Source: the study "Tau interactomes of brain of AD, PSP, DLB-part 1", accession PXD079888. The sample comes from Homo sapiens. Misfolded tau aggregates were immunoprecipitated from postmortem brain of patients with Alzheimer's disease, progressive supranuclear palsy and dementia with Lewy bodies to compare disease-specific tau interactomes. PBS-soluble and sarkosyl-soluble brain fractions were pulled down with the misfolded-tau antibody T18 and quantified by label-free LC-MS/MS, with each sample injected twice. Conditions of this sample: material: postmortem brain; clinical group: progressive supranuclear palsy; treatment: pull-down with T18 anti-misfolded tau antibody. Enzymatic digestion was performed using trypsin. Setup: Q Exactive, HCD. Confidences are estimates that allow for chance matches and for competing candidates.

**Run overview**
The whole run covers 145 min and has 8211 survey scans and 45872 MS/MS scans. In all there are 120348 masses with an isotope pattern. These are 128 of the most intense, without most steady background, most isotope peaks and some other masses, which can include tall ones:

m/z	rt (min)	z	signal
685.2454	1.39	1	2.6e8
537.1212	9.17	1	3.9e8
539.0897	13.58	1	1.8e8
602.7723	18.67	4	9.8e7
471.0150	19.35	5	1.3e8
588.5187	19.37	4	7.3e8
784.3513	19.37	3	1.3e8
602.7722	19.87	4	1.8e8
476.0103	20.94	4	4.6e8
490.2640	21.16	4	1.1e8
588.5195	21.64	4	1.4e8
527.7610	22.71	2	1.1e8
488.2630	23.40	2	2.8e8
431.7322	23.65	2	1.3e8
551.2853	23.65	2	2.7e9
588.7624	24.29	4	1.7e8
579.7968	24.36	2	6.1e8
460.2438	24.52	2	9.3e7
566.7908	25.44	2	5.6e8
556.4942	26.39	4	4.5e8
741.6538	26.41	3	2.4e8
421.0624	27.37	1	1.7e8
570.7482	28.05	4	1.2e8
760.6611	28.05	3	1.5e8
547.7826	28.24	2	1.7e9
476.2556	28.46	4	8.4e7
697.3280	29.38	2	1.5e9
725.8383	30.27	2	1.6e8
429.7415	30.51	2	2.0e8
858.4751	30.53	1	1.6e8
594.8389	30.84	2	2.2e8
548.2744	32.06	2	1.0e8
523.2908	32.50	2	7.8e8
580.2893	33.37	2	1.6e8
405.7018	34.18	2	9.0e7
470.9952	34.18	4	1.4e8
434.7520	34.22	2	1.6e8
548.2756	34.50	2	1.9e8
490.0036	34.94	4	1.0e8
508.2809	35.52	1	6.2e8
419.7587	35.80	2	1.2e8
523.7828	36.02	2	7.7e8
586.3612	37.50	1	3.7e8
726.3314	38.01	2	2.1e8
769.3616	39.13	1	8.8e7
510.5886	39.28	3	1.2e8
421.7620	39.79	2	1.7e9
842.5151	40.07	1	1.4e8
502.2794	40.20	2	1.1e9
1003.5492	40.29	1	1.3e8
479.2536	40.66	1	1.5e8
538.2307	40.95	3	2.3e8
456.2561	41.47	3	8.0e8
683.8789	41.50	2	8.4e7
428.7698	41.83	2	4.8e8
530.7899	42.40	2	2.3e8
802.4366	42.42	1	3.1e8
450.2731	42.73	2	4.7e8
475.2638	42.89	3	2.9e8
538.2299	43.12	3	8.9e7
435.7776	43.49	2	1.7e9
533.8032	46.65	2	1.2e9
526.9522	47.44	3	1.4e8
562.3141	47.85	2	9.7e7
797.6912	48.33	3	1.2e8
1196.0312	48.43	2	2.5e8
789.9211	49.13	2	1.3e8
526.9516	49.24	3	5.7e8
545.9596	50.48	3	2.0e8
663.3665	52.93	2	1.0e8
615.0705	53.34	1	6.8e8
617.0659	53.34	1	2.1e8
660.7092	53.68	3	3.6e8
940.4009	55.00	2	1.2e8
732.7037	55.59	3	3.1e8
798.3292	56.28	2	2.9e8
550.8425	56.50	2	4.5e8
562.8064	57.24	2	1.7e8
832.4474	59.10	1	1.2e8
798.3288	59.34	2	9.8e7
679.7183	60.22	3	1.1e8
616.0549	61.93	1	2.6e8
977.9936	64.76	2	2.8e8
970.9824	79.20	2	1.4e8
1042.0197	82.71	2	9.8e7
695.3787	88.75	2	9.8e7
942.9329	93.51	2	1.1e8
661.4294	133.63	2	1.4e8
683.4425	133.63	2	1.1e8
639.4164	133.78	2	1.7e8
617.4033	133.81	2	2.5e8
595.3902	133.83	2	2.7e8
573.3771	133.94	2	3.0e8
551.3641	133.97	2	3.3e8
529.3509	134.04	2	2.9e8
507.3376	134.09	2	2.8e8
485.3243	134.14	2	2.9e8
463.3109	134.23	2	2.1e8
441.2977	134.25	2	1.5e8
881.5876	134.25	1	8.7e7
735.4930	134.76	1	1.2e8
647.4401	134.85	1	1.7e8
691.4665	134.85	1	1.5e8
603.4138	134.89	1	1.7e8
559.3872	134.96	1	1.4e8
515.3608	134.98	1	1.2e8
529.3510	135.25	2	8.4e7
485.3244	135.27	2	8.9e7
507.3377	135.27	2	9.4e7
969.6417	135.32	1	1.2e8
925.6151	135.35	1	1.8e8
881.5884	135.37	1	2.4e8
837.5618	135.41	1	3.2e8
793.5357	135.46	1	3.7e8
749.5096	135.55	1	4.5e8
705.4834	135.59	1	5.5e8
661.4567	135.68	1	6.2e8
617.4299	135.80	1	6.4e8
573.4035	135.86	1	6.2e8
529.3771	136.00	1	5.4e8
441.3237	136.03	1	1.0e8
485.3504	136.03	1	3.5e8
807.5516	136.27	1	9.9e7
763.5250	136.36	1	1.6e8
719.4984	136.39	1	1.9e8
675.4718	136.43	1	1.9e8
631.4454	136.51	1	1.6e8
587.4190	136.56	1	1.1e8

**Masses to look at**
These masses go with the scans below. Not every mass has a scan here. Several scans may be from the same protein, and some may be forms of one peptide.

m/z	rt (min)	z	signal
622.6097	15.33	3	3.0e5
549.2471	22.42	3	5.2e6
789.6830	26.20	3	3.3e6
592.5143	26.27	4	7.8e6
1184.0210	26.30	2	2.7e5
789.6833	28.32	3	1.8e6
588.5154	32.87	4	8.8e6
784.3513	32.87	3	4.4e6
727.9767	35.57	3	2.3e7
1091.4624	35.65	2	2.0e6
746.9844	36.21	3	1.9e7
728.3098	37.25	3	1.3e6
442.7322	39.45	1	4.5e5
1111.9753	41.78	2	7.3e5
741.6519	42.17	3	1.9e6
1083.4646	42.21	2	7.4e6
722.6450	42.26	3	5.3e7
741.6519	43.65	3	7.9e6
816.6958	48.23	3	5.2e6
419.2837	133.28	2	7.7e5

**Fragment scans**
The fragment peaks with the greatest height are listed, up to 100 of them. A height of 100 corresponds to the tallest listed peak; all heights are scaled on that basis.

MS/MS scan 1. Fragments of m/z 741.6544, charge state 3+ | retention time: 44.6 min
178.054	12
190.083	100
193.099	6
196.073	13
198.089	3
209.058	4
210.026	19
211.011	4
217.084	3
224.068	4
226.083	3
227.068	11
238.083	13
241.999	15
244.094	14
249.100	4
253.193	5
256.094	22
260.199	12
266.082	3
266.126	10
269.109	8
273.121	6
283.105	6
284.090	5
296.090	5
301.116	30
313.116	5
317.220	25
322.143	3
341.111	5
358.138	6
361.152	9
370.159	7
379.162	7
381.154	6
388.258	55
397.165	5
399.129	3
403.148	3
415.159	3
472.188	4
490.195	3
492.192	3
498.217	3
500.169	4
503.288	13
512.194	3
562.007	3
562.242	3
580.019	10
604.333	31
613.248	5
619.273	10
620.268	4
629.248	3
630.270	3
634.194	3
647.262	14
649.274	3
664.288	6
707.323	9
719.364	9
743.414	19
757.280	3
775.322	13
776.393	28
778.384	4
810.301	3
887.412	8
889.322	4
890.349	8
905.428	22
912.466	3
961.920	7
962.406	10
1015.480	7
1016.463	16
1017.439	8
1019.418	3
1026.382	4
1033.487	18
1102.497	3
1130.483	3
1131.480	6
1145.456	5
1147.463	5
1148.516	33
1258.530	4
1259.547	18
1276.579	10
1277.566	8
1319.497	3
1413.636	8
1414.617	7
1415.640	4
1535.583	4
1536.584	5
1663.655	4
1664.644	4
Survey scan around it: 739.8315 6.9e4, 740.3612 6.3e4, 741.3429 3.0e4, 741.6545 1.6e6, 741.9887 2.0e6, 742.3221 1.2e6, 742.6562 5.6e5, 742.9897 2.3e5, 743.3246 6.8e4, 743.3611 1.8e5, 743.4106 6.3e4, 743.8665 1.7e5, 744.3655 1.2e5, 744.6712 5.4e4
Peptide: DQGGYTM(+57.02)HQDQEGDTDAGLK
Match confidence: very low, 35%
Other contenders: (+57.02)-DQGGYTMHQDQEGDTDAGLK [very low, 15%]; D(+57.02)QGGYTMHQDQEGDTDAGLK [very low, 10%]; something unlisted [low, 40%]
These differ only in where the modification sits.
What each peak is (first sequence): 388.258 is y4; 1148.516 is y11; 604.333 is y6; 301.116 is b3; 776.393 is y8; 317.220 is y3; 905.428 is y9; 1259.547 is y12-NH3; 1033.487 is y10; 1016.463 is y10-NH3; 244.094 is b2; 503.288 is y5; 260.199 is y2; 227.068 is b2-NH3; 266.126 is int HQ; 1276.579 is y12; 707.323 is y13^2+; 719.364 is y7; 887.412 is y9-H2O; 1413.636 is y13; 1015.480 is y10-H2O; 961.920 is y17^2+; 379.162 is int GGYT; 1131.480 is y11-NH3; 381.154 is int HQD; 283.105 is b3-H2O; 273.121 is a3; 358.138 is b4; 341.111 is b4-NH3; 284.090 is b3-NH3; 217.084 is int DT; 226.083 is b2-H2O; 322.143 is int GYT; 630.270 is y12-NH3^2+; 403.148 is int EGDT

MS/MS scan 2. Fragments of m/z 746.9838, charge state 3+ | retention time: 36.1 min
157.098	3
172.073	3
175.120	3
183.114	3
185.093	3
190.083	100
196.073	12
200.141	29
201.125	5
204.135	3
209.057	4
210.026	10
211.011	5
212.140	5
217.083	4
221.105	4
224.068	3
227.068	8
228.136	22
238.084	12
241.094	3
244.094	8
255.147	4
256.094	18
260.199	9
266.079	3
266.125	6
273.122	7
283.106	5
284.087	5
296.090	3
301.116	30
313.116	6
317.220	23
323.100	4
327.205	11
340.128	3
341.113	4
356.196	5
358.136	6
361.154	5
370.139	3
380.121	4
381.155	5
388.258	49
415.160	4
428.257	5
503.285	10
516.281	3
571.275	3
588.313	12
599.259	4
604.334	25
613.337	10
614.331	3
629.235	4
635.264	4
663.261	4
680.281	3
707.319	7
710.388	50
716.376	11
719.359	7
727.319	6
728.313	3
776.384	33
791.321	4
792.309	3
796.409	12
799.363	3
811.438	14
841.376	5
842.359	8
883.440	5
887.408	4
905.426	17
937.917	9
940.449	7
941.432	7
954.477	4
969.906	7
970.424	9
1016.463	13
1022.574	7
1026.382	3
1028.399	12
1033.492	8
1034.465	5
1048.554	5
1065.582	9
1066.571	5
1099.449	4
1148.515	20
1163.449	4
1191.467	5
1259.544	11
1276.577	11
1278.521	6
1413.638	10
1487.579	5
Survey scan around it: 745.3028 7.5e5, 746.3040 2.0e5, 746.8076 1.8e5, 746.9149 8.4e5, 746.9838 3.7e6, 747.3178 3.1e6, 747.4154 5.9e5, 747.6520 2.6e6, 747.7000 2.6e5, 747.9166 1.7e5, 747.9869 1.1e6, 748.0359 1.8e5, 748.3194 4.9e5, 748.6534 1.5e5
Peptide: (+57.02)-DQGGYTM(+15.99)HQDQEGDTDAGLK
Match confidence: very low, 35%
Other contenders: D(+57.02)QGGYTM(+15.99)HQDQEGDTDAGLK [very low, 30%]; something unlisted [very low, 35%]
These differ only in where the modification sits.
What each peak is (first sequence): 388.258 is y4; 776.384 is y8; 301.116 is b2; 604.334 is y6; 317.220 is y3; 1148.515 is y11; 905.426 is y9; 1016.463 is y10-NH3; 1276.577 is y12; 1259.544 is y12-NH3; 1413.638 is y13; 503.285 is y5; 260.199 is y2; 244.094 is int DAG; 1033.492 is y10; 273.122 is a2; 707.319 is y13^2+; 719.359 is y7; 358.136 is b3; 381.155 is int HQD; 284.087 is b2-NH3; 283.106 is b2-H2O; 415.160 is b4; 887.408 is y9-H2O; 341.113 is b3-NH3; 340.128 is b3-H2O

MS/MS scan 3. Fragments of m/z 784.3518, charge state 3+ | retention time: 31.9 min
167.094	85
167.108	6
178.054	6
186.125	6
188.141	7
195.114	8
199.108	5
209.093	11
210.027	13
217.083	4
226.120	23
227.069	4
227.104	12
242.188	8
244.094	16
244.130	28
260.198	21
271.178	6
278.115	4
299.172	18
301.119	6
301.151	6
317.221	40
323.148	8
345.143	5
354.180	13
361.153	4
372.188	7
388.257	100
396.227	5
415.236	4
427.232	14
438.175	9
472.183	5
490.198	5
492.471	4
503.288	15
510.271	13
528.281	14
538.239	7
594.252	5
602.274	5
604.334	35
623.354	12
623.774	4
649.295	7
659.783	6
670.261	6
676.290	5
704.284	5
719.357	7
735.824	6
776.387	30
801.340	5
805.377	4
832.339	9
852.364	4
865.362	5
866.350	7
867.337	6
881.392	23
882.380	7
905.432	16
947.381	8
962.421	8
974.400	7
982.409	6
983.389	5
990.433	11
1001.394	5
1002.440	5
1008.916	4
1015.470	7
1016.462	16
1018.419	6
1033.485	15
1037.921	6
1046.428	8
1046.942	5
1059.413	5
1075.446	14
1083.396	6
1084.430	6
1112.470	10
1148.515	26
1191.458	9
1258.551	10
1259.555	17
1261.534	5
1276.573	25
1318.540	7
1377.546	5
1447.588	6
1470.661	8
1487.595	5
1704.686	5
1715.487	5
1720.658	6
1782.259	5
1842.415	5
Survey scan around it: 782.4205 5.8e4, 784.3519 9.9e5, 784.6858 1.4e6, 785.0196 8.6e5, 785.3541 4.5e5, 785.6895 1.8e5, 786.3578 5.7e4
Peptide: KDQGGYTMH(+57.02)QDQEGDTDAGLK
Match confidence: high, 90%
What each peak is: 388.257 is y4; 317.221 is y3; 604.334 is y6; 776.387 is y8; 244.130 is b2; 1148.515 is y11; 1276.573 is y12; 226.120 is b2-H2O; 881.392 is b8; 260.198 is y2; 1259.555 is y12-NH3; 244.094 is int DQ; 1016.462 is y10-NH3; 905.432 is y9; 1033.485 is y10; 503.288 is y5; 1075.446 is b9; 354.180 is b3-H2O; 227.104 is b2-NH3; 990.433 is y18^2+; 1258.551 is y12-H2O; 438.175 is int H(+57.02)QD; 1470.661 is y13; 242.188 is y2-H2O; 323.148 is int H(+57.02)Q; 1046.428 is b19^2+; 538.239 is b9^2+; 719.357 is y7; 649.295 is b6; 1015.470 is y10-H2O; 1318.540 is b11; 372.188 is b3; 1037.921 is b19-NH3^2+; 301.119 is int DQG; 659.783 is b11^2+; 982.409 is b17^2+; 735.824 is y13^2+; 801.340 is y14^2+; 865.362 is b15-H2O^2+; 345.143 is int TDAG; 602.274 is b10^2+; 1008.916 is b18-H2O^2+; 217.083 is int DT; 278.115 is int GGY

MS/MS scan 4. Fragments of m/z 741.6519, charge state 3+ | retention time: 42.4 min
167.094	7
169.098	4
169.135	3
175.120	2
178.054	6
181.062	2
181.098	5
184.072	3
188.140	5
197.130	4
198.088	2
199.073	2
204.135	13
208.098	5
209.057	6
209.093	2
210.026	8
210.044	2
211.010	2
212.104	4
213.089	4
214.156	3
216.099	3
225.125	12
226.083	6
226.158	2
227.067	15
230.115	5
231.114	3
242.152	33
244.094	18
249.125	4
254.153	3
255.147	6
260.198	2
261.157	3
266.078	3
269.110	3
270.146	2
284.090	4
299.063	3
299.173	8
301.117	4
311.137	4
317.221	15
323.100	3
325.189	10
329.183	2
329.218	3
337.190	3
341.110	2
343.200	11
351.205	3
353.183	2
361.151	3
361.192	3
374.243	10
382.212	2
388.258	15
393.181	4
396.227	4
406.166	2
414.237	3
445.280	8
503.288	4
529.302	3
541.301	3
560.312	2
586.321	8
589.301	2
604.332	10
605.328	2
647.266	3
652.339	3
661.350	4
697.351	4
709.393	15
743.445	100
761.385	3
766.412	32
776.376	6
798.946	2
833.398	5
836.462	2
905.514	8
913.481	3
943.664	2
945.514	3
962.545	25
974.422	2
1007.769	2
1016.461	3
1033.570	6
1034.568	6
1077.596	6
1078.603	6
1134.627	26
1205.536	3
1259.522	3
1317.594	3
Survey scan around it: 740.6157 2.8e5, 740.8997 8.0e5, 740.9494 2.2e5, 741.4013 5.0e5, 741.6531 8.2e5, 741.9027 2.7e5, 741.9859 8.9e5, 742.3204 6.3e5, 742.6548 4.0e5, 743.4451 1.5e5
Peptide: DQGGYTMHQDQEGD(+57.02)TDAGLK
Match confidence: very low, 35%
Other contenders: DQGGYTMHQD(+57.02)QEGDTDAGLK [very low, 20%]; DQGGYTMHQDQE(+57.02)GDTDAGLK [very low, 5%]; something unlisted [low, 40%]
These differ only in where the modification sits.
What each peak is (first sequence): 244.094 is b2; 227.067 is b2-NH3; 317.221 is y3; 388.258 is y4; 604.332 is y6; 586.321 is y6-H2O; 776.376 is y7; 226.083 is b2-H2O; 833.398 is y8; 284.090 is b3-NH3; 301.117 is b3; 503.288 is y5; 1205.536 is y11; 216.099 is a2; 260.198 is y2; 341.110 is b4-NH3

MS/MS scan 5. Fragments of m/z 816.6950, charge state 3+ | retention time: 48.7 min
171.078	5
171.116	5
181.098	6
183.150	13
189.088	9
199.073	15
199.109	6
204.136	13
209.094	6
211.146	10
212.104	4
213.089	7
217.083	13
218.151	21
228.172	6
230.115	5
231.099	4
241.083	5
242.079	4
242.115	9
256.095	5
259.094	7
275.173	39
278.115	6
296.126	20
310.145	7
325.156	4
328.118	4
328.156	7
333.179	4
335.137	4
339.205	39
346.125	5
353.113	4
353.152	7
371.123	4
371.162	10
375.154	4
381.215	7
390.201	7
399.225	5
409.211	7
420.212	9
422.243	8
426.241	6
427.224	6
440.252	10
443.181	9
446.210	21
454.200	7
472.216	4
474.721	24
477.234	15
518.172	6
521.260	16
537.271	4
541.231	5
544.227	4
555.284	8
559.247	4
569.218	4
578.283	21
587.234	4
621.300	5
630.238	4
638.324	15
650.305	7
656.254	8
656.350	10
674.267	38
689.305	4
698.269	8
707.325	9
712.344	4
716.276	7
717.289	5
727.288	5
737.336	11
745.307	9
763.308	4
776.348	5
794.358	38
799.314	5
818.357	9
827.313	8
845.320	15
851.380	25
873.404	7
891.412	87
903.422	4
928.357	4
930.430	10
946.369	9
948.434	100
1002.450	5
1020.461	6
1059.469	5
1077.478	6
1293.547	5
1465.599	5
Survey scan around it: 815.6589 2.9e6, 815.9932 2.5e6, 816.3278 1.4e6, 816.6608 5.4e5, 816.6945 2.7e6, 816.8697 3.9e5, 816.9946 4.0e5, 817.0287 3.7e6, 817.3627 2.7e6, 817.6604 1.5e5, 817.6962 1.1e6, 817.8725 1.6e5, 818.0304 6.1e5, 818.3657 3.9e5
Peptide: ESPLQTPTEDGSEEPGSETSDAK(+57.02)
Match confidence: low, 55%
Other contenders: ESPLQTPTEDGSEEPGSETSD(+57.02)AK [very low, 10%]; something unlisted [very low, 35%]
These differ only in where the modification sits.
What each peak is (first sequence): 948.434 is y9; 275.173 is y2; 339.205 is int PLQ; 794.358 is y7; 851.380 is y8; 474.721 is y9^2+; 578.283 is y5; 296.126 is b3-H2O; 477.234 is y4; 199.073 is b2-H2O; 638.324 is b6-H2O; 183.150 is int PL-CO; 204.136 is y1; 217.083 is b2; 440.252 is int PLQT; 211.146 is int PL; 930.430 is y9-H2O; 189.088 is a2; 443.181 is int PTED; 707.325 is y6; 242.115 is int PGS; 555.284 is b5; 390.201 is y3; 259.094 is int EE; 213.089 is int TE-H2O; 409.211 is b4-H2O; 181.098 is int TP-H2O; 199.109 is int TP; 1077.478 is y10; 427.224 is b4; 1059.469 is y10-H2O; 230.115 is y4-H2O^2+; 399.225 is a4; 776.348 is y7-H2O; 346.125 is int TED; 1293.547 is y12; 1465.599 is y14; 241.083 is int EE-H2O; 587.234 is int PTEDGS; 328.118 is int TED-H2O; 231.099 is int TE; 537.271 is b5-H2O; 375.154 is int GSET

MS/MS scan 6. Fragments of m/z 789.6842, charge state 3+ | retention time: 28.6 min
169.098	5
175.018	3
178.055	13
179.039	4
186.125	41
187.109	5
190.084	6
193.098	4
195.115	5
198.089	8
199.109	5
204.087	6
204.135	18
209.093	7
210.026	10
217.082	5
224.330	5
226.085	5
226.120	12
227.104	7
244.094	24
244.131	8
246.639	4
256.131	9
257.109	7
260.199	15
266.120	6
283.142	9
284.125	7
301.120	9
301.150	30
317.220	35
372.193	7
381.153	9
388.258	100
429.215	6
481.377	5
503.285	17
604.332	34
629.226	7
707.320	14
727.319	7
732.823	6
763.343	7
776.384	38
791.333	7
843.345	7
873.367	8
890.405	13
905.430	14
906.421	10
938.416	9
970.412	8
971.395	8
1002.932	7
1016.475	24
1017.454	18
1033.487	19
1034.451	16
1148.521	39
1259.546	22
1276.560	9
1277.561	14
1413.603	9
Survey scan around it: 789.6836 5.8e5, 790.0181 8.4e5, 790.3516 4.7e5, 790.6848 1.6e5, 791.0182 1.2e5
Compared with scan 3, the neutral mass is about 16.00 Da heavier. Shared peaks include that scan's y4, y5, y6, y8, y9, y10, y11 and y12.
Peptide: (+57.02)-KDQGGYTM(+15.99)HQDQEGDTDAGLK
Match confidence: moderate, 65%
Other contenders: K(+57.02)DQGGYTM(+15.99)HQDQEGDTDAGLK [very low, 10%]; something unlisted [very low, 25%]
These differ only in where the modification sits.
What each peak is (first sequence): 388.258 is y4; 186.125 is b1; 1148.521 is y11; 776.384 is y8; 317.220 is y3; 604.332 is y6; 301.150 is b2; 244.094 is int DQ; 1259.546 is y12-NH3; 1033.487 is y10; 503.285 is y5; 260.199 is y2; 707.320 is y13^2+; 1277.561 is y12 isotope; 905.430 is y9; 890.405 is b8-CH4SO; 1276.560 is y12; 283.142 is b2-H2O; 381.153 is int HQD; 284.125 is b2-NH3; 429.215 is b3; 217.082 is int DT

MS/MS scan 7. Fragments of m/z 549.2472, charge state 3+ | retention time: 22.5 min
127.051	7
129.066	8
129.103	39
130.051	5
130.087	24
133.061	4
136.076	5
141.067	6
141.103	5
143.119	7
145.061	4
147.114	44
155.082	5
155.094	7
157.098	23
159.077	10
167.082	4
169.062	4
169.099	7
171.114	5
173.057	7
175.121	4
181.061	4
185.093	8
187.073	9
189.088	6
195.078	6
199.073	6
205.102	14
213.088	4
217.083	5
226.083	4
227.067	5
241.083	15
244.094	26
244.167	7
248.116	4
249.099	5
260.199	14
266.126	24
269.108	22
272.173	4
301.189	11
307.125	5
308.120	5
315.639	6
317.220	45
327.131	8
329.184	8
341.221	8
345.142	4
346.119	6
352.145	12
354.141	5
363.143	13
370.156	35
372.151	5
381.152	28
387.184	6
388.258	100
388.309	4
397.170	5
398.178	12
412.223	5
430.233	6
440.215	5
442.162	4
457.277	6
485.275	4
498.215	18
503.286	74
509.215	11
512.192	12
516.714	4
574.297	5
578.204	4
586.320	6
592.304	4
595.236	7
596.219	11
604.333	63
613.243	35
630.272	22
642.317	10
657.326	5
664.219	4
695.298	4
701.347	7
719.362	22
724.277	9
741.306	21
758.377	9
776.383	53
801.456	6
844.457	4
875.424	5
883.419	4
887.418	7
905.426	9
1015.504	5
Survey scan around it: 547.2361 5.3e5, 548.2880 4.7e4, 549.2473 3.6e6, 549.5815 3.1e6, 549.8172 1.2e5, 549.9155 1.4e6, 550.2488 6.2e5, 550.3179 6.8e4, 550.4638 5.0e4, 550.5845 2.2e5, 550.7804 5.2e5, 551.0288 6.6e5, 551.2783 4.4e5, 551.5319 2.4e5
Relative to scan 3, the neutral mass is about 705.31 Da lighter. Shared peaks include scan 3's y2, y3, y4, y5, y6, y7, y8 and y9. Moved by the same mass, divided by the ion's charge: scan 3's b11^2+ to 307.125 (b5^2+ here).
Peptide: TMHQDQEGDTDAGLK
Match confidence: very high, 99%
What each peak is: 388.258 is y4; 503.286 is y5; 604.333 is y6; 776.383 is y8; 317.220 is y3; 147.114 is y1; 129.103 is y1-H2O; 370.156 is b3; 613.243 is b5; 381.152 is int HQD; 244.094 is int QD; 266.126 is int HQ; 130.087 is y1-NH3; 719.362 is y7; 630.272 is y12-NH3^2+; 269.108 is int MH; 741.306 is b6; 498.215 is b4; 260.199 is y2; 205.102 is a2; 352.145 is b3-H2O; 512.192 is int MHQD; 596.219 is b5-NH3; 509.215 is int HQDQ; 159.077 is int EG-CO; 187.073 is int EG; 724.277 is b6-NH3; 905.426 is y9; 758.377 is y8-H2O; 129.066 is int AG; 143.119 is int GL-CO; 595.236 is b5-H2O; 887.418 is y9-H2O; 701.347 is y7-H2O; 173.057 is int GD; 586.320 is y6-H2O; 199.073 is int DT-H2O; 189.088 is int DT-CO; 171.114 is int GL; 372.151 is int QDQ; 217.083 is int DT; 397.170 is int MHQ; 307.125 is b5^2+; 345.142 is int TDAG; 145.061 is int GD-CO; 485.275 is y5-H2O; 169.062 is int EG-H2O

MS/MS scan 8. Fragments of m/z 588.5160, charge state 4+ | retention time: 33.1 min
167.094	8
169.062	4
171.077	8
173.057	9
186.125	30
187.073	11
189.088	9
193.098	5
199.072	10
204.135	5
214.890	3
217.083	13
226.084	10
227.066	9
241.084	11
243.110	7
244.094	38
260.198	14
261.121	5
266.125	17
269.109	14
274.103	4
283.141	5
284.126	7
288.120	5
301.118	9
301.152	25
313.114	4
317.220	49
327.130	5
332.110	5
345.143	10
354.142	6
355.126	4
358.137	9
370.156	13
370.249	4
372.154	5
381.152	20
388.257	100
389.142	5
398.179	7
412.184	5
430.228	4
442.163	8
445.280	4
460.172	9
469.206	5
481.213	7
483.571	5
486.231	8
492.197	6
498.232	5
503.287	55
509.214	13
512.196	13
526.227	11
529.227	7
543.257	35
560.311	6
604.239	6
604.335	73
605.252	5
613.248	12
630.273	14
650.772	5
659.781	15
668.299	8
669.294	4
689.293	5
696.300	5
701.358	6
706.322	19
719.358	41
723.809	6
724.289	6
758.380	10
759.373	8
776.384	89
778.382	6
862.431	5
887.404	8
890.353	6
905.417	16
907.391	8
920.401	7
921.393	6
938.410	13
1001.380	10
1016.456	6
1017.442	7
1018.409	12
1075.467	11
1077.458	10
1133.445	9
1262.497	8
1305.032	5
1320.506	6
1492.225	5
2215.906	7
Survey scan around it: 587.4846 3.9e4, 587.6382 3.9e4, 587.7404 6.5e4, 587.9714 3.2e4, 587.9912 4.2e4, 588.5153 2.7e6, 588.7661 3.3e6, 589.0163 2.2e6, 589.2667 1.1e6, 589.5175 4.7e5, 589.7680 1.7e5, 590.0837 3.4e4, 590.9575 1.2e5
Same neutral mass as scan 3, in a different charge state. A modification may sit on another residue here, which would move the fragments between the two sites. Recurring here: that scan's y2, y3, y4, y5, y6, y7, y8 and y9.
Peptide: (+57.02)-KDQGGYTMHQDQEGDTDAGLK
Match confidence: high, 85%
Other contenders: K(+57.02)DQGGYTMHQDQEGDTDAGLK [very low, 5%]
These differ only in where the modification sits.
What each peak is (first sequence): 388.257 is y4; 776.384 is y8; 604.335 is y6; 503.287 is y5; 317.220 is y3; 719.358 is y7; 244.094 is int DQ; 543.257 is b5; 186.125 is b1; 301.152 is b2; 381.152 is int HQD; 706.322 is b6; 266.125 is int HQ; 905.417 is y9; 659.781 is b11^2+; 269.109 is int MH; 630.273 is y12-NH3^2+; 260.198 is y2; 938.410 is b8; 509.214 is int HQDQ; 370.156 is int TMH; 512.196 is int MHQD; 217.083 is int DT; 1075.467 is b9; 187.073 is int EG; 526.227 is b5-NH3; 345.143 is int TDAG; 199.072 is int DT-H2O; 758.380 is y8-H2O; 358.137 is int DQGG; 173.057 is int GD; 189.088 is int DT-CO; 301.118 is int DQG; 486.231 is b4; 887.404 is y9-H2O; 920.401 is b8-H2O; 1017.442 is y19-NH3^2+; 529.227 is b9-H2O^2+; 284.126 is b2-NH3; 243.110 is int QGG; 701.358 is y7-H2O; 1016.456 is y10-NH3; 723.809 is b12^2+; 921.393 is b8-NH3; 469.206 is b4-NH3; 650.772 is b11-H2O^2+; 288.120 is int TDA; 283.141 is b2-H2O; 372.154 is int QDQ; 412.184 is b3-NH3; 332.110 is int DTD; 689.293 is b6-NH3; 169.062 is int EG-H2O; 370.249 is y4-H2O; 274.103 is int GDT

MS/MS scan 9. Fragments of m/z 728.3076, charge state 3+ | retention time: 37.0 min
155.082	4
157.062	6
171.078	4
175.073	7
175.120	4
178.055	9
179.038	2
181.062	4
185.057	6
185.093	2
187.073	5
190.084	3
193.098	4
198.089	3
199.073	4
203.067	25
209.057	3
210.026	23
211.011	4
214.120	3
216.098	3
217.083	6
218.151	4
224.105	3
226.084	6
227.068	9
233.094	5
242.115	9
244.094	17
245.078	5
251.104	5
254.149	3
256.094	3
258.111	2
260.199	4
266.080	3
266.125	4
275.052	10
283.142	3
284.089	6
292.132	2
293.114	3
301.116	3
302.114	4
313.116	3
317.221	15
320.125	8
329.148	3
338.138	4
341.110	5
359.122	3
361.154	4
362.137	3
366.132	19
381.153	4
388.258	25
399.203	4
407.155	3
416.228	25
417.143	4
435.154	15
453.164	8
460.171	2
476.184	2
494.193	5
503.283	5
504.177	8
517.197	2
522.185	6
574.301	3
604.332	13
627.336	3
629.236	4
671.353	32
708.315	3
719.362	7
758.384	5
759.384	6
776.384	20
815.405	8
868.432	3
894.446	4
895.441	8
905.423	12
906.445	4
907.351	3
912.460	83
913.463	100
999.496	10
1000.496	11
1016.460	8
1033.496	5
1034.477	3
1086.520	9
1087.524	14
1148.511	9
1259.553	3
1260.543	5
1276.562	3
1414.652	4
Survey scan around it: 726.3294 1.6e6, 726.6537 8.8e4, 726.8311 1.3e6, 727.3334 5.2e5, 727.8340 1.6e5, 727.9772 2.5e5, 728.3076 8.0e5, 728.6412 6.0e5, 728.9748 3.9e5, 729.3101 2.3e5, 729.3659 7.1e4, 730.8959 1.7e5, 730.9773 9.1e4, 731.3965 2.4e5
Peptide: DQ(+0.98)GGYTM(+15.99)HQDQEGDTDAGLK
Match confidence: very low, 30%
Other contenders: DQGGYTM(+15.99)HQDQEGDTDAGLK at M+1 [very low, 15%]; something unlisted [low, 55%]
Either deamidation, or the instrument picked a heavier isotope.
What each peak is (first sequence): 388.258 is y4; 776.384 is y8; 244.094 is int Q(+0.98)GG; 317.221 is y3; 604.332 is y6; 905.423 is y9; 1148.511 is y11; 227.068 is b2-H2O; 504.177 is b5-H2O; 1016.460 is y10-NH3; 719.362 is y7; 217.083 is a2; 284.089 is b3-H2O; 522.185 is b5; 341.110 is b4-H2O; 503.283 is y5; 1033.496 is y10; 494.193 is a5; 245.078 is b2; 381.153 is int HQD; 260.199 is y2; 1276.562 is y12; 1259.553 is y12-NH3; 359.122 is b4; 407.155 is int Q(+0.98)GGY

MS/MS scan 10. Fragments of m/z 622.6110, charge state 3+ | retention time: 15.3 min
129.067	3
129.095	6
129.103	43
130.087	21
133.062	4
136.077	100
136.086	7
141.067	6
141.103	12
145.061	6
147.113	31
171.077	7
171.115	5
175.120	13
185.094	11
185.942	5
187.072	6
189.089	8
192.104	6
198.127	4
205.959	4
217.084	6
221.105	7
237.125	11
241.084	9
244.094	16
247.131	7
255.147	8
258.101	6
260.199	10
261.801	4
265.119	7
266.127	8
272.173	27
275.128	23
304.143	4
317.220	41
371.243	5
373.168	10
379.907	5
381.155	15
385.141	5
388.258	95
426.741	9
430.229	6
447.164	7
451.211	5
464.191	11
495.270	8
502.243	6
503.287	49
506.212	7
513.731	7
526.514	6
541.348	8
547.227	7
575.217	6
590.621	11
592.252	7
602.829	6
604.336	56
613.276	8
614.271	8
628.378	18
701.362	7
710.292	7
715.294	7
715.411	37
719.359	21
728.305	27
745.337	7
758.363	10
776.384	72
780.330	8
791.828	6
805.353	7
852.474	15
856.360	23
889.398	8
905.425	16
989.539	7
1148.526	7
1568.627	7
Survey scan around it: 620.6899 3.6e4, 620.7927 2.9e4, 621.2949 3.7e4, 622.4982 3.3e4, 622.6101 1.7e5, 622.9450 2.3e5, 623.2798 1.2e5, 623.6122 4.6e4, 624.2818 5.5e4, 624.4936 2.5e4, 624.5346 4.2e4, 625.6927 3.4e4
Compared with scan 7, this peptide measures about 220.09 Da heavier. The peaks in common include that scan's y2, y3, y4, y5, y6, y7, y8 and y9.
Peptide: GYTMHQDQEGDTDAGLK
Match confidence: very high, 99%
What each peak is: 136.077 is Imm-Y; 388.258 is y4; 776.384 is y8; 604.336 is y6; 503.287 is y5; 129.103 is y1-H2O; 317.220 is y3; 147.113 is y1; 130.087 is y1-NH3; 719.359 is y7; 905.425 is y9; 244.094 is int QD; 381.155 is int HQD; 237.125 is int YT-CO; 260.199 is y2; 758.363 is y8-H2O; 266.127 is int HQ; 189.089 is int DT-CO; 265.119 is int YT; 1148.526 is y11; 187.072 is int EG; 217.084 is int DT; 171.115 is int GL; 129.067 is int AG

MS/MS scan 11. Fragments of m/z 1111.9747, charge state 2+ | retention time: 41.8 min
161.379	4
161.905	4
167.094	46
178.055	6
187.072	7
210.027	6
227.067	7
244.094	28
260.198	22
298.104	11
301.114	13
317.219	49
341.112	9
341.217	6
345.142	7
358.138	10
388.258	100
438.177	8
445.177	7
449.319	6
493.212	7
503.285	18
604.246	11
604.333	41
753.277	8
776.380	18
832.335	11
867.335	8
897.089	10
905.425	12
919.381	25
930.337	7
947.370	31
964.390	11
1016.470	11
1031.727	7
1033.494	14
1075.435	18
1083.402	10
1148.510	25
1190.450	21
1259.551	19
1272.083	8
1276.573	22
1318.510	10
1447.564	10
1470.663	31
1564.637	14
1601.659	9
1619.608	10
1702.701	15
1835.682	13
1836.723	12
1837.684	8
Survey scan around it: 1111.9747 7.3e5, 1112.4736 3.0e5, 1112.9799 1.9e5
Against scan 3, this peptide measures about 128.10 Da lighter. Recurring here: scan 3's y5, y6, y8, y9, y10, y11, y12 and y13. Shifted by that mass: scan 3's b3 to 244.094 (b2 here), b11 to 1190.450 (b10 here).
Peptide: DQGGYTMH(+57.02)QDQEGDTDAGLK
Match confidence: high, 90%
What each peak is: 388.258 is y4; 317.219 is y3; 604.333 is y6; 947.370 is b8; 1470.663 is y13; 244.094 is b2; 1148.510 is y11; 919.381 is a8; 260.198 is y2; 1276.573 is y12; 1190.450 is b10; 1259.551 is y12-NH3; 503.285 is y5; 1075.435 is b9; 776.380 is y8; 1033.494 is y10; 1835.682 is b16; 301.114 is b3; 905.425 is y9; 604.246 is b6-H2O; 1016.470 is y10-NH3; 1318.510 is b11; 1619.608 is b14; 1447.564 is b12; 358.138 is b4; 341.112 is b4-NH3; 438.177 is int H(+57.02)QD; 345.142 is int TDAG; 930.337 is b8-NH3; 227.067 is b2-NH3; 187.072 is int EG

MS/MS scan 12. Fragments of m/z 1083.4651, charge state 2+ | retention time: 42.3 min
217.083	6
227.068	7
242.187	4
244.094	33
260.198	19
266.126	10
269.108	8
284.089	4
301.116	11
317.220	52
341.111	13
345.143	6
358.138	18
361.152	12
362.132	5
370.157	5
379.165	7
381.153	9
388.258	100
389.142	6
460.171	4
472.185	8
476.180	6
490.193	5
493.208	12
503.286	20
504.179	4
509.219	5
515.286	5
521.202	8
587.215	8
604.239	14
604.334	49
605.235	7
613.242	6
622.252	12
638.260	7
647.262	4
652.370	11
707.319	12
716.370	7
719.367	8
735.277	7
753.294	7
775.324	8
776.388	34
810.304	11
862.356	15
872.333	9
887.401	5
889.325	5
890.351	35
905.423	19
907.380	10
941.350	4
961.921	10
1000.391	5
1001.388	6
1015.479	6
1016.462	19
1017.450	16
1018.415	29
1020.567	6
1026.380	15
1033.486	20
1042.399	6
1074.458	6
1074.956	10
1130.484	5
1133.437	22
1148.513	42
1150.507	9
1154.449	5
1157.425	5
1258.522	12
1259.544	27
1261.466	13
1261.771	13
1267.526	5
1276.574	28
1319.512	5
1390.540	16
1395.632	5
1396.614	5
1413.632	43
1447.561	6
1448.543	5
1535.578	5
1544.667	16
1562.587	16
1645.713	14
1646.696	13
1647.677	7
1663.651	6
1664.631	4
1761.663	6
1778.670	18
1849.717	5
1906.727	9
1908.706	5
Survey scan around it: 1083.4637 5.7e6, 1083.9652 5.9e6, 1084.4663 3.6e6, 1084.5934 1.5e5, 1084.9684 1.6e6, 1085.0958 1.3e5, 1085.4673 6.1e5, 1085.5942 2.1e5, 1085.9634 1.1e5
Relative to scan 11, the neutral mass is about 57.02 Da lighter. The peaks in common include scan 11's y4, y5, y6, y8, y9, y10, y11 and y12. Shifted by that mass: that scan's b8 to 890.351, b9 to 1018.415, b10 to 1133.437, b12 to 1390.540, b14 to 1562.587.
Peptide: DQGGYTMHQDQEGDTDAGLK
Match confidence: very high, 99%
What each peak is: 388.258 is y4; 317.220 is y3; 604.334 is y6; 1413.632 is y13; 1148.513 is y11; 890.351 is b8; 776.388 is y8; 244.094 is b2; 1018.415 is b9; 1276.574 is y12; 1259.544 is y12-NH3; 1133.437 is b10; 503.286 is y5; 1033.486 is y10; 1016.462 is y10-NH3; 260.198 is y2; 905.423 is y9; 358.138 is b4; 1778.670 is b16; 1562.587 is b14; 1544.667 is y14; 1390.540 is b12; 862.356 is a8; 1645.713 is y15; 604.239 is b6-H2O; 341.111 is b4-NH3; 707.319 is y13^2+; 493.208 is a5; 622.252 is b6; 301.116 is b3; 266.126 is int HQ; 1074.956 is precursor-NH3^2+; 961.921 is y18^2+; 1906.727 is b18; 872.333 is b8-H2O; 381.153 is int HQD; 719.367 is y7; 521.202 is b5; 269.108 is int MH; 753.294 is b7; 735.277 is b7-H2O; 227.068 is b2-NH3; 379.165 is int GGYT; 1663.651 is b15; 345.143 is int TDAG; 1001.388 is b9-NH3; 1015.479 is y10-H2O; 1447.561 is b13; 1074.458 is precursor-H2O^2+; 217.083 is int DT; 1396.614 is y13-NH3; 1000.391 is b9-H2O; 370.157 is int TMH; 1395.632 is y13-H2O; 1849.717 is b17; 242.187 is y2-H2O; 504.179 is b5-NH3; 284.089 is b3-NH3

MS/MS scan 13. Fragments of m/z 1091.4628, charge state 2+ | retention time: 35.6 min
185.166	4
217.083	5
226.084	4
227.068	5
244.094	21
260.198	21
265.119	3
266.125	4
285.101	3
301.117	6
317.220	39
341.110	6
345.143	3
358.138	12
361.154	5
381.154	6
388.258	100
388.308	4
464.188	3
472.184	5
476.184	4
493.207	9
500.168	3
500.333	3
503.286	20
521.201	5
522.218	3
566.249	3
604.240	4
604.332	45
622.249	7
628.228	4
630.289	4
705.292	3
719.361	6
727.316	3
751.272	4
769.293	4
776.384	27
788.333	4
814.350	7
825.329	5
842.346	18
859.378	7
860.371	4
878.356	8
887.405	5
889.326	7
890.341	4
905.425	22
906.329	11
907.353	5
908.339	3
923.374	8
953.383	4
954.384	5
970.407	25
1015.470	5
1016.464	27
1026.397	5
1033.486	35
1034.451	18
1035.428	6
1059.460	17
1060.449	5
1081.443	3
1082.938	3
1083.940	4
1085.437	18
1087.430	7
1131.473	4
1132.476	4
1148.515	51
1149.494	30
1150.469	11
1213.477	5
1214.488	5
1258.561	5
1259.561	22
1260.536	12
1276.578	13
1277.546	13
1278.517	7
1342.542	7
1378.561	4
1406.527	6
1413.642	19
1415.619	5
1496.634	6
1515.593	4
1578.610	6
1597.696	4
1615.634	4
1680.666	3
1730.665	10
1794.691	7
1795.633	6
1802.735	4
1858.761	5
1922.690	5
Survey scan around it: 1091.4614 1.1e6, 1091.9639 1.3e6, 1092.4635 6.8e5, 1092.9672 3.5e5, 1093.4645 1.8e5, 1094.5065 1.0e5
Compared with scan 12, the neutral mass is about 16.00 Da heavier. Recurring here: that scan's y6, y7, y8, y9, y10, y11, y12 and y13. Moved by the same mass: scan 12's b7 to 769.293, b12 to 1406.527.
Peptide: DQGGYTM(+15.99)HQDQEGDTDAGLK
Match confidence: very high, 99%
What each peak is: 388.258 is y4; 1148.515 is y11; 604.332 is y6; 317.220 is y3; 1033.486 is y10; 776.384 is y8; 1016.464 is y10-NH3; 970.407 is b9-CH4SO; 1259.561 is y12-NH3; 905.425 is y9; 244.094 is b2; 260.198 is y2; 503.286 is y5; 1413.642 is y13; 1085.437 is b10-CH4SO; 842.346 is b8-CH4SO; 1059.460 is precursor-CH4SO^2+; 1276.578 is y12; 358.138 is b4; 1730.665 is b16-CH4SO; 493.207 is a5; 1342.542 is b12-CH4SO; 622.249 is b6; 889.326 is b8-NH3; 1406.527 is b12; 301.117 is b3; 381.154 is int HQD; 719.361 is y7; 341.110 is b4-NH3; 227.068 is b2-NH3; 1015.470 is y10-H2O; 1258.561 is y12-H2O; 887.405 is y9-H2O; 521.201 is b5; 217.083 is int DT; 751.272 is b7-H2O; 1132.476 is y11-NH3 isotope; 1131.473 is y11-NH3; 604.240 is b6-H2O; 266.125 is int HQ; 226.084 is b2-H2O; 1615.634 is b15-CH4SO; 769.293 is b7; 1082.938 is precursor-NH3^2+; 705.292 is b7-CH4SO; 285.101 is int M(+15.99)H; 345.143 is int TDAG; 265.119 is int YT; 566.249 is y11-NH3^2+

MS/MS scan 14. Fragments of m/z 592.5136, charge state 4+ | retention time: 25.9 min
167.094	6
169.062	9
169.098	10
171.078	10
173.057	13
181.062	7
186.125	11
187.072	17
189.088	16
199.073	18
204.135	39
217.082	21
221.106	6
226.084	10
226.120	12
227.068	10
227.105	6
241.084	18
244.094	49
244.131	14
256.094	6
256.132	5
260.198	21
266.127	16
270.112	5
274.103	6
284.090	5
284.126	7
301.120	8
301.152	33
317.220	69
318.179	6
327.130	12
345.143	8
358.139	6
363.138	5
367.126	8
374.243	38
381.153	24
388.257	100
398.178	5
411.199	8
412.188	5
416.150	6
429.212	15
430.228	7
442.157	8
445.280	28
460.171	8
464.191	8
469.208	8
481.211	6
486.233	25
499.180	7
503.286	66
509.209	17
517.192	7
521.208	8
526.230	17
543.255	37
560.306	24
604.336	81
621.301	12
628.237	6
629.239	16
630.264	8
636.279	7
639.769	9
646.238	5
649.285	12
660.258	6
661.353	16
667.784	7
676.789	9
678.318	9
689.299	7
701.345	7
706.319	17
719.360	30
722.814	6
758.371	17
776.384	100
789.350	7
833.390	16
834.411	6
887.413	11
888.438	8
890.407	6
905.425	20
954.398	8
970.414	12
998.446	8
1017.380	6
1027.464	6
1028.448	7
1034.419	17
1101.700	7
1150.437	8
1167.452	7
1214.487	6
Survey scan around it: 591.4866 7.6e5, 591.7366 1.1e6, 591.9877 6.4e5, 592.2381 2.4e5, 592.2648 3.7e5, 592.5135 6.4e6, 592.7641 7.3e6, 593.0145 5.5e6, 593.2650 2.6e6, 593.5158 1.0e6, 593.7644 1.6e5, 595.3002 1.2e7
Compared with scan 8, this peptide measures about 15.99 Da heavier. The peaks in common include scan 8's y2, y3, y4, y5, y6, y7, y8 and y9. Shifted by that mass, divided by the ion's charge: scan 8's b8 to 954.398, b11^2+ to 667.784.
Peptide: (+57.02)-KDQGGYTM(+15.99)HQDQEGDTDAGLK
Match confidence: high, 85%
Other contenders: something unlisted [very low, 15%]
What each peak is: 776.384 is y8; 388.257 is y4; 604.336 is y6; 317.220 is y3; 503.286 is y5; 244.094 is int DQ; 543.255 is b5; 301.152 is b2; 719.360 is y7; 486.233 is b4; 381.153 is int HQD; 260.198 is y2; 217.082 is int DT; 905.425 is y9; 199.073 is int DT-H2O; 706.319 is b6; 526.230 is b5-NH3; 758.371 is y8-H2O; 187.072 is int EG; 509.209 is int HQDQ; 189.088 is int DT-CO; 266.127 is int HQ; 429.212 is b3; 173.057 is int GD; 887.413 is y9-H2O; 186.125 is b1; 169.062 is int EG-H2O; 469.208 is b4-NH3; 954.398 is b8; 411.199 is b3-H2O; 345.143 is int TDAG; 667.784 is b11^2+; 284.126 is b2-NH3; 689.299 is b6-NH3; 701.345 is y7-H2O; 789.350 is b7-H2O; 890.407 is b8-CH4SO; 256.094 is int GDT-H2O; 1027.464 is b9-CH4SO; 358.139 is int DQGG; 274.103 is int GDT; 412.188 is b3-NH3

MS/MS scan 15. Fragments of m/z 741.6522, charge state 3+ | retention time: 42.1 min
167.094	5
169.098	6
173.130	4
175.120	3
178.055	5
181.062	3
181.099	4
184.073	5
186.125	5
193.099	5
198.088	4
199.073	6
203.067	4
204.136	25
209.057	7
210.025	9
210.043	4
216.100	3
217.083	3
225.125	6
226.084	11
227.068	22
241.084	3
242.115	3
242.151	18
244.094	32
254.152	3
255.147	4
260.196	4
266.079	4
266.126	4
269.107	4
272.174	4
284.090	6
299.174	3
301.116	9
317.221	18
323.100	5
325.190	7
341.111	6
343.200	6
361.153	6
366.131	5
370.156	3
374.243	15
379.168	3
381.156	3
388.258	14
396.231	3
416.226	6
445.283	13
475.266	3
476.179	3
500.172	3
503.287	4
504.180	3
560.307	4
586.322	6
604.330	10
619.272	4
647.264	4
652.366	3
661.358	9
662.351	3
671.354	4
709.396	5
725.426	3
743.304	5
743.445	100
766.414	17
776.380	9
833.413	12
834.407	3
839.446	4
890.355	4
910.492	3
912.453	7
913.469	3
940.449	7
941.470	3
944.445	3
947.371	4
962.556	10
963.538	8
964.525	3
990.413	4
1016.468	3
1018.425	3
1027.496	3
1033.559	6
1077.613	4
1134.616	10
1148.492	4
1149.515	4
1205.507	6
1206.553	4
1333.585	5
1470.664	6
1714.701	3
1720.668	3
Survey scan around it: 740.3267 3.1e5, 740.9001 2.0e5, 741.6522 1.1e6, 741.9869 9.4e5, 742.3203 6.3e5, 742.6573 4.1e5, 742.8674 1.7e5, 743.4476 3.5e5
The same neutral mass as scan 11, in a different charge state and at about the same time. A modification may sit on another residue here, which would move the fragments between the two sites. The peaks in common include scan 11's b2, b3 and y13.
Peptide: DQGGYTMHQDQEGDTDAGLK(+57.02)
Match confidence: moderate, 65%
Other contenders: DQGGYTMHQDQEGD(+57.02)TDAGLK [very low, 5%]; something unlisted [very low, 30%]
These differ only in where the modification sits.
What each peak is (first sequence): 244.094 is b2; 204.136 is y1; 227.068 is b2-NH3; 242.151 is int AGL; 317.221 is y2; 374.243 is y3; 445.283 is y4; 833.413 is y8; 226.084 is b2-H2O; 661.358 is y6; 301.116 is b3; 776.380 is y7; 341.111 is b4-NH3; 1470.664 is y13; 284.090 is b3-NH3; 186.125 is y1-H2O; 1333.585 is y12; 890.355 is b8; 560.307 is y5; 990.413 is y18^2+; 1018.425 is b9; 944.445 is y9-H2O; 504.180 is b5-NH3; 216.100 is a2; 381.156 is int HQD; 370.156 is int TMH

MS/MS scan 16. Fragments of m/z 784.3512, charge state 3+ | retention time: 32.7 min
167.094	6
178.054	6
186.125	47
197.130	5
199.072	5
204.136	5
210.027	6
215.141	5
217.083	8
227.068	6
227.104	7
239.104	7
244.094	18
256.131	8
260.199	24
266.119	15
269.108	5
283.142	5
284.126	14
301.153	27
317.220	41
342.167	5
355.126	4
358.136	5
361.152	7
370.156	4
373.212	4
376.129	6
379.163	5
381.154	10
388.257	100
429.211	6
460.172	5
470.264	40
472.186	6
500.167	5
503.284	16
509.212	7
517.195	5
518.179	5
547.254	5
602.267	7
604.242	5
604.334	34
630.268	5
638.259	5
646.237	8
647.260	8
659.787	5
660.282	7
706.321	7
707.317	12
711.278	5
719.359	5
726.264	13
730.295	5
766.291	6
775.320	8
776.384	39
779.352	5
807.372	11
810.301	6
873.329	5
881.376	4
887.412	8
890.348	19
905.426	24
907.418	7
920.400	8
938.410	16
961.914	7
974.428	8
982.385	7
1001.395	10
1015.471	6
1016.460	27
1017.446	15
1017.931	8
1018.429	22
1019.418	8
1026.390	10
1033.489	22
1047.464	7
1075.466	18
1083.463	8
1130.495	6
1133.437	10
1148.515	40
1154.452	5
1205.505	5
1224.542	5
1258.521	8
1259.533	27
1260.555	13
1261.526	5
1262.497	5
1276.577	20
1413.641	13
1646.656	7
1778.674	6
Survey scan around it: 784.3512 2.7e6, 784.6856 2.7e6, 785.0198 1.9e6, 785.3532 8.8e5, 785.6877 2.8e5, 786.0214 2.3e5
The same precursor as scan 3. A modification may sit on another residue here, which would move the fragments between the two sites. Shared peaks include that scan's y5, y6, y7, y8, y9, y10, y11 and y12.
Peptide: (+57.02)-KDQGGYTMHQDQEGDTDAGLK
Match confidence: moderate, 65%
Other contenders: K(+57.02)DQGGYTMHQDQEGDTDAGLK [very low, 25%]
These differ only in where the modification sits.
What each peak is (first sequence): 388.257 is y4; 186.125 is b1; 317.220 is y3; 1148.515 is y11; 776.384 is y8; 604.334 is y6; 1016.460 is y10-NH3; 301.153 is b2; 1259.533 is y12-NH3; 260.199 is y2; 905.426 is y9; 1033.489 is y10; 1276.577 is y12; 244.094 is int DQ; 1075.466 is b9; 503.284 is y5; 938.410 is b8; 1017.446 is y19-NH3^2+; 284.126 is b2-NH3; 1413.641 is y13; 707.317 is y13^2+; 807.372 is b7; 381.154 is int HQD; 920.400 is b8-H2O; 217.083 is int DT; 887.412 is y9-H2O; 1083.463 is y20^2+; 982.385 is b17^2+; 961.914 is y18^2+; 509.212 is int HQDQ; 706.321 is b6; 602.267 is b10^2+; 1130.495 is y11-H2O; 429.211 is b3; 1015.471 is y10-H2O; 269.108 is int MH; 283.142 is b2-H2O; 199.072 is int DT-H2O; 719.359 is y7; 358.136 is int DQGG; 379.163 is int GGYT; 630.268 is y12-NH3^2+; 659.787 is b11^2+; 370.156 is int TMH

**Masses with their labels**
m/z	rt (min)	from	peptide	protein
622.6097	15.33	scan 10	GYTMHQDQEGDTDAGLK	MAPT
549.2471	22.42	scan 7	TMHQDQEGDTDAGLK	MAPT
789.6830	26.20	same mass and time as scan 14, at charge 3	(+57.02)-KDQGGYTM(+15.99)HQDQEGDTDAGLK	MAPT
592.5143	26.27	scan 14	(+57.02)-KDQGGYTM(+15.99)HQDQEGDTDAGLK	MAPT
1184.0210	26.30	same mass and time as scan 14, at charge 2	(+57.02)-KDQGGYTM(+15.99)HQDQEGDTDAGLK	MAPT
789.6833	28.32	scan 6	(+57.02)-KDQGGYTM(+15.99)HQDQEGDTDAGLK (uncertain)	MAPT, if the peptide is right
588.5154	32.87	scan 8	(+57.02)-KDQGGYTMHQDQEGDTDAGLK (site uncertain)	MAPT
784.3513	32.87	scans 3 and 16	KDQGGYTMH(+57.02)QDQEGDTDAGLK	MAPT
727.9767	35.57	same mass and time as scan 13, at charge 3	DQGGYTM(+15.99)HQDQEGDTDAGLK	MAPT
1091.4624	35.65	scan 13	DQGGYTM(+15.99)HQDQEGDTDAGLK	MAPT
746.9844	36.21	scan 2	(+57.02)-DQGGYTM(+15.99)HQDQEGDTDAGLK (only a guess)	MAPT, if the peptide is right
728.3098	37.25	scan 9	DQ(+0.98)GGYTM(+15.99)HQDQEGDTDAGLK (only a guess)	MAPT, if the peptide is right
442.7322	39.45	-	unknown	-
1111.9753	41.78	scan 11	DQGGYTMH(+57.02)QDQEGDTDAGLK	MAPT
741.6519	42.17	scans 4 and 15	DQGGYTMHQDQEGDTDAGLK(+57.02) (uncertain)	MAPT, if the peptide is right
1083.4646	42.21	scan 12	DQGGYTMHQDQEGDTDAGLK	MAPT
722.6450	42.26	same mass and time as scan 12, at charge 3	DQGGYTMHQDQEGDTDAGLK	MAPT
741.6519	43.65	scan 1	DQGGYTM(+57.02)HQDQEGDTDAGLK (only a guess)	MAPT, if the peptide is right
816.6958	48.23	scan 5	ESPLQTPTEDGSEEPGSETSDAK(+57.02) (uncertain)	MAPT, if the peptide is right
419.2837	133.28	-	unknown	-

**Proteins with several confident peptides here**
- Scans 3, 7, 8, 10, 11, 12, 13, 14 and 16: 4 peptides of Microtubule-associated protein tau (MAPT, P10636). These scans cover residues 24-44 of its 758 residues. Scans 1, 2, 4, 5, 6, 9 and 15 may belong here too.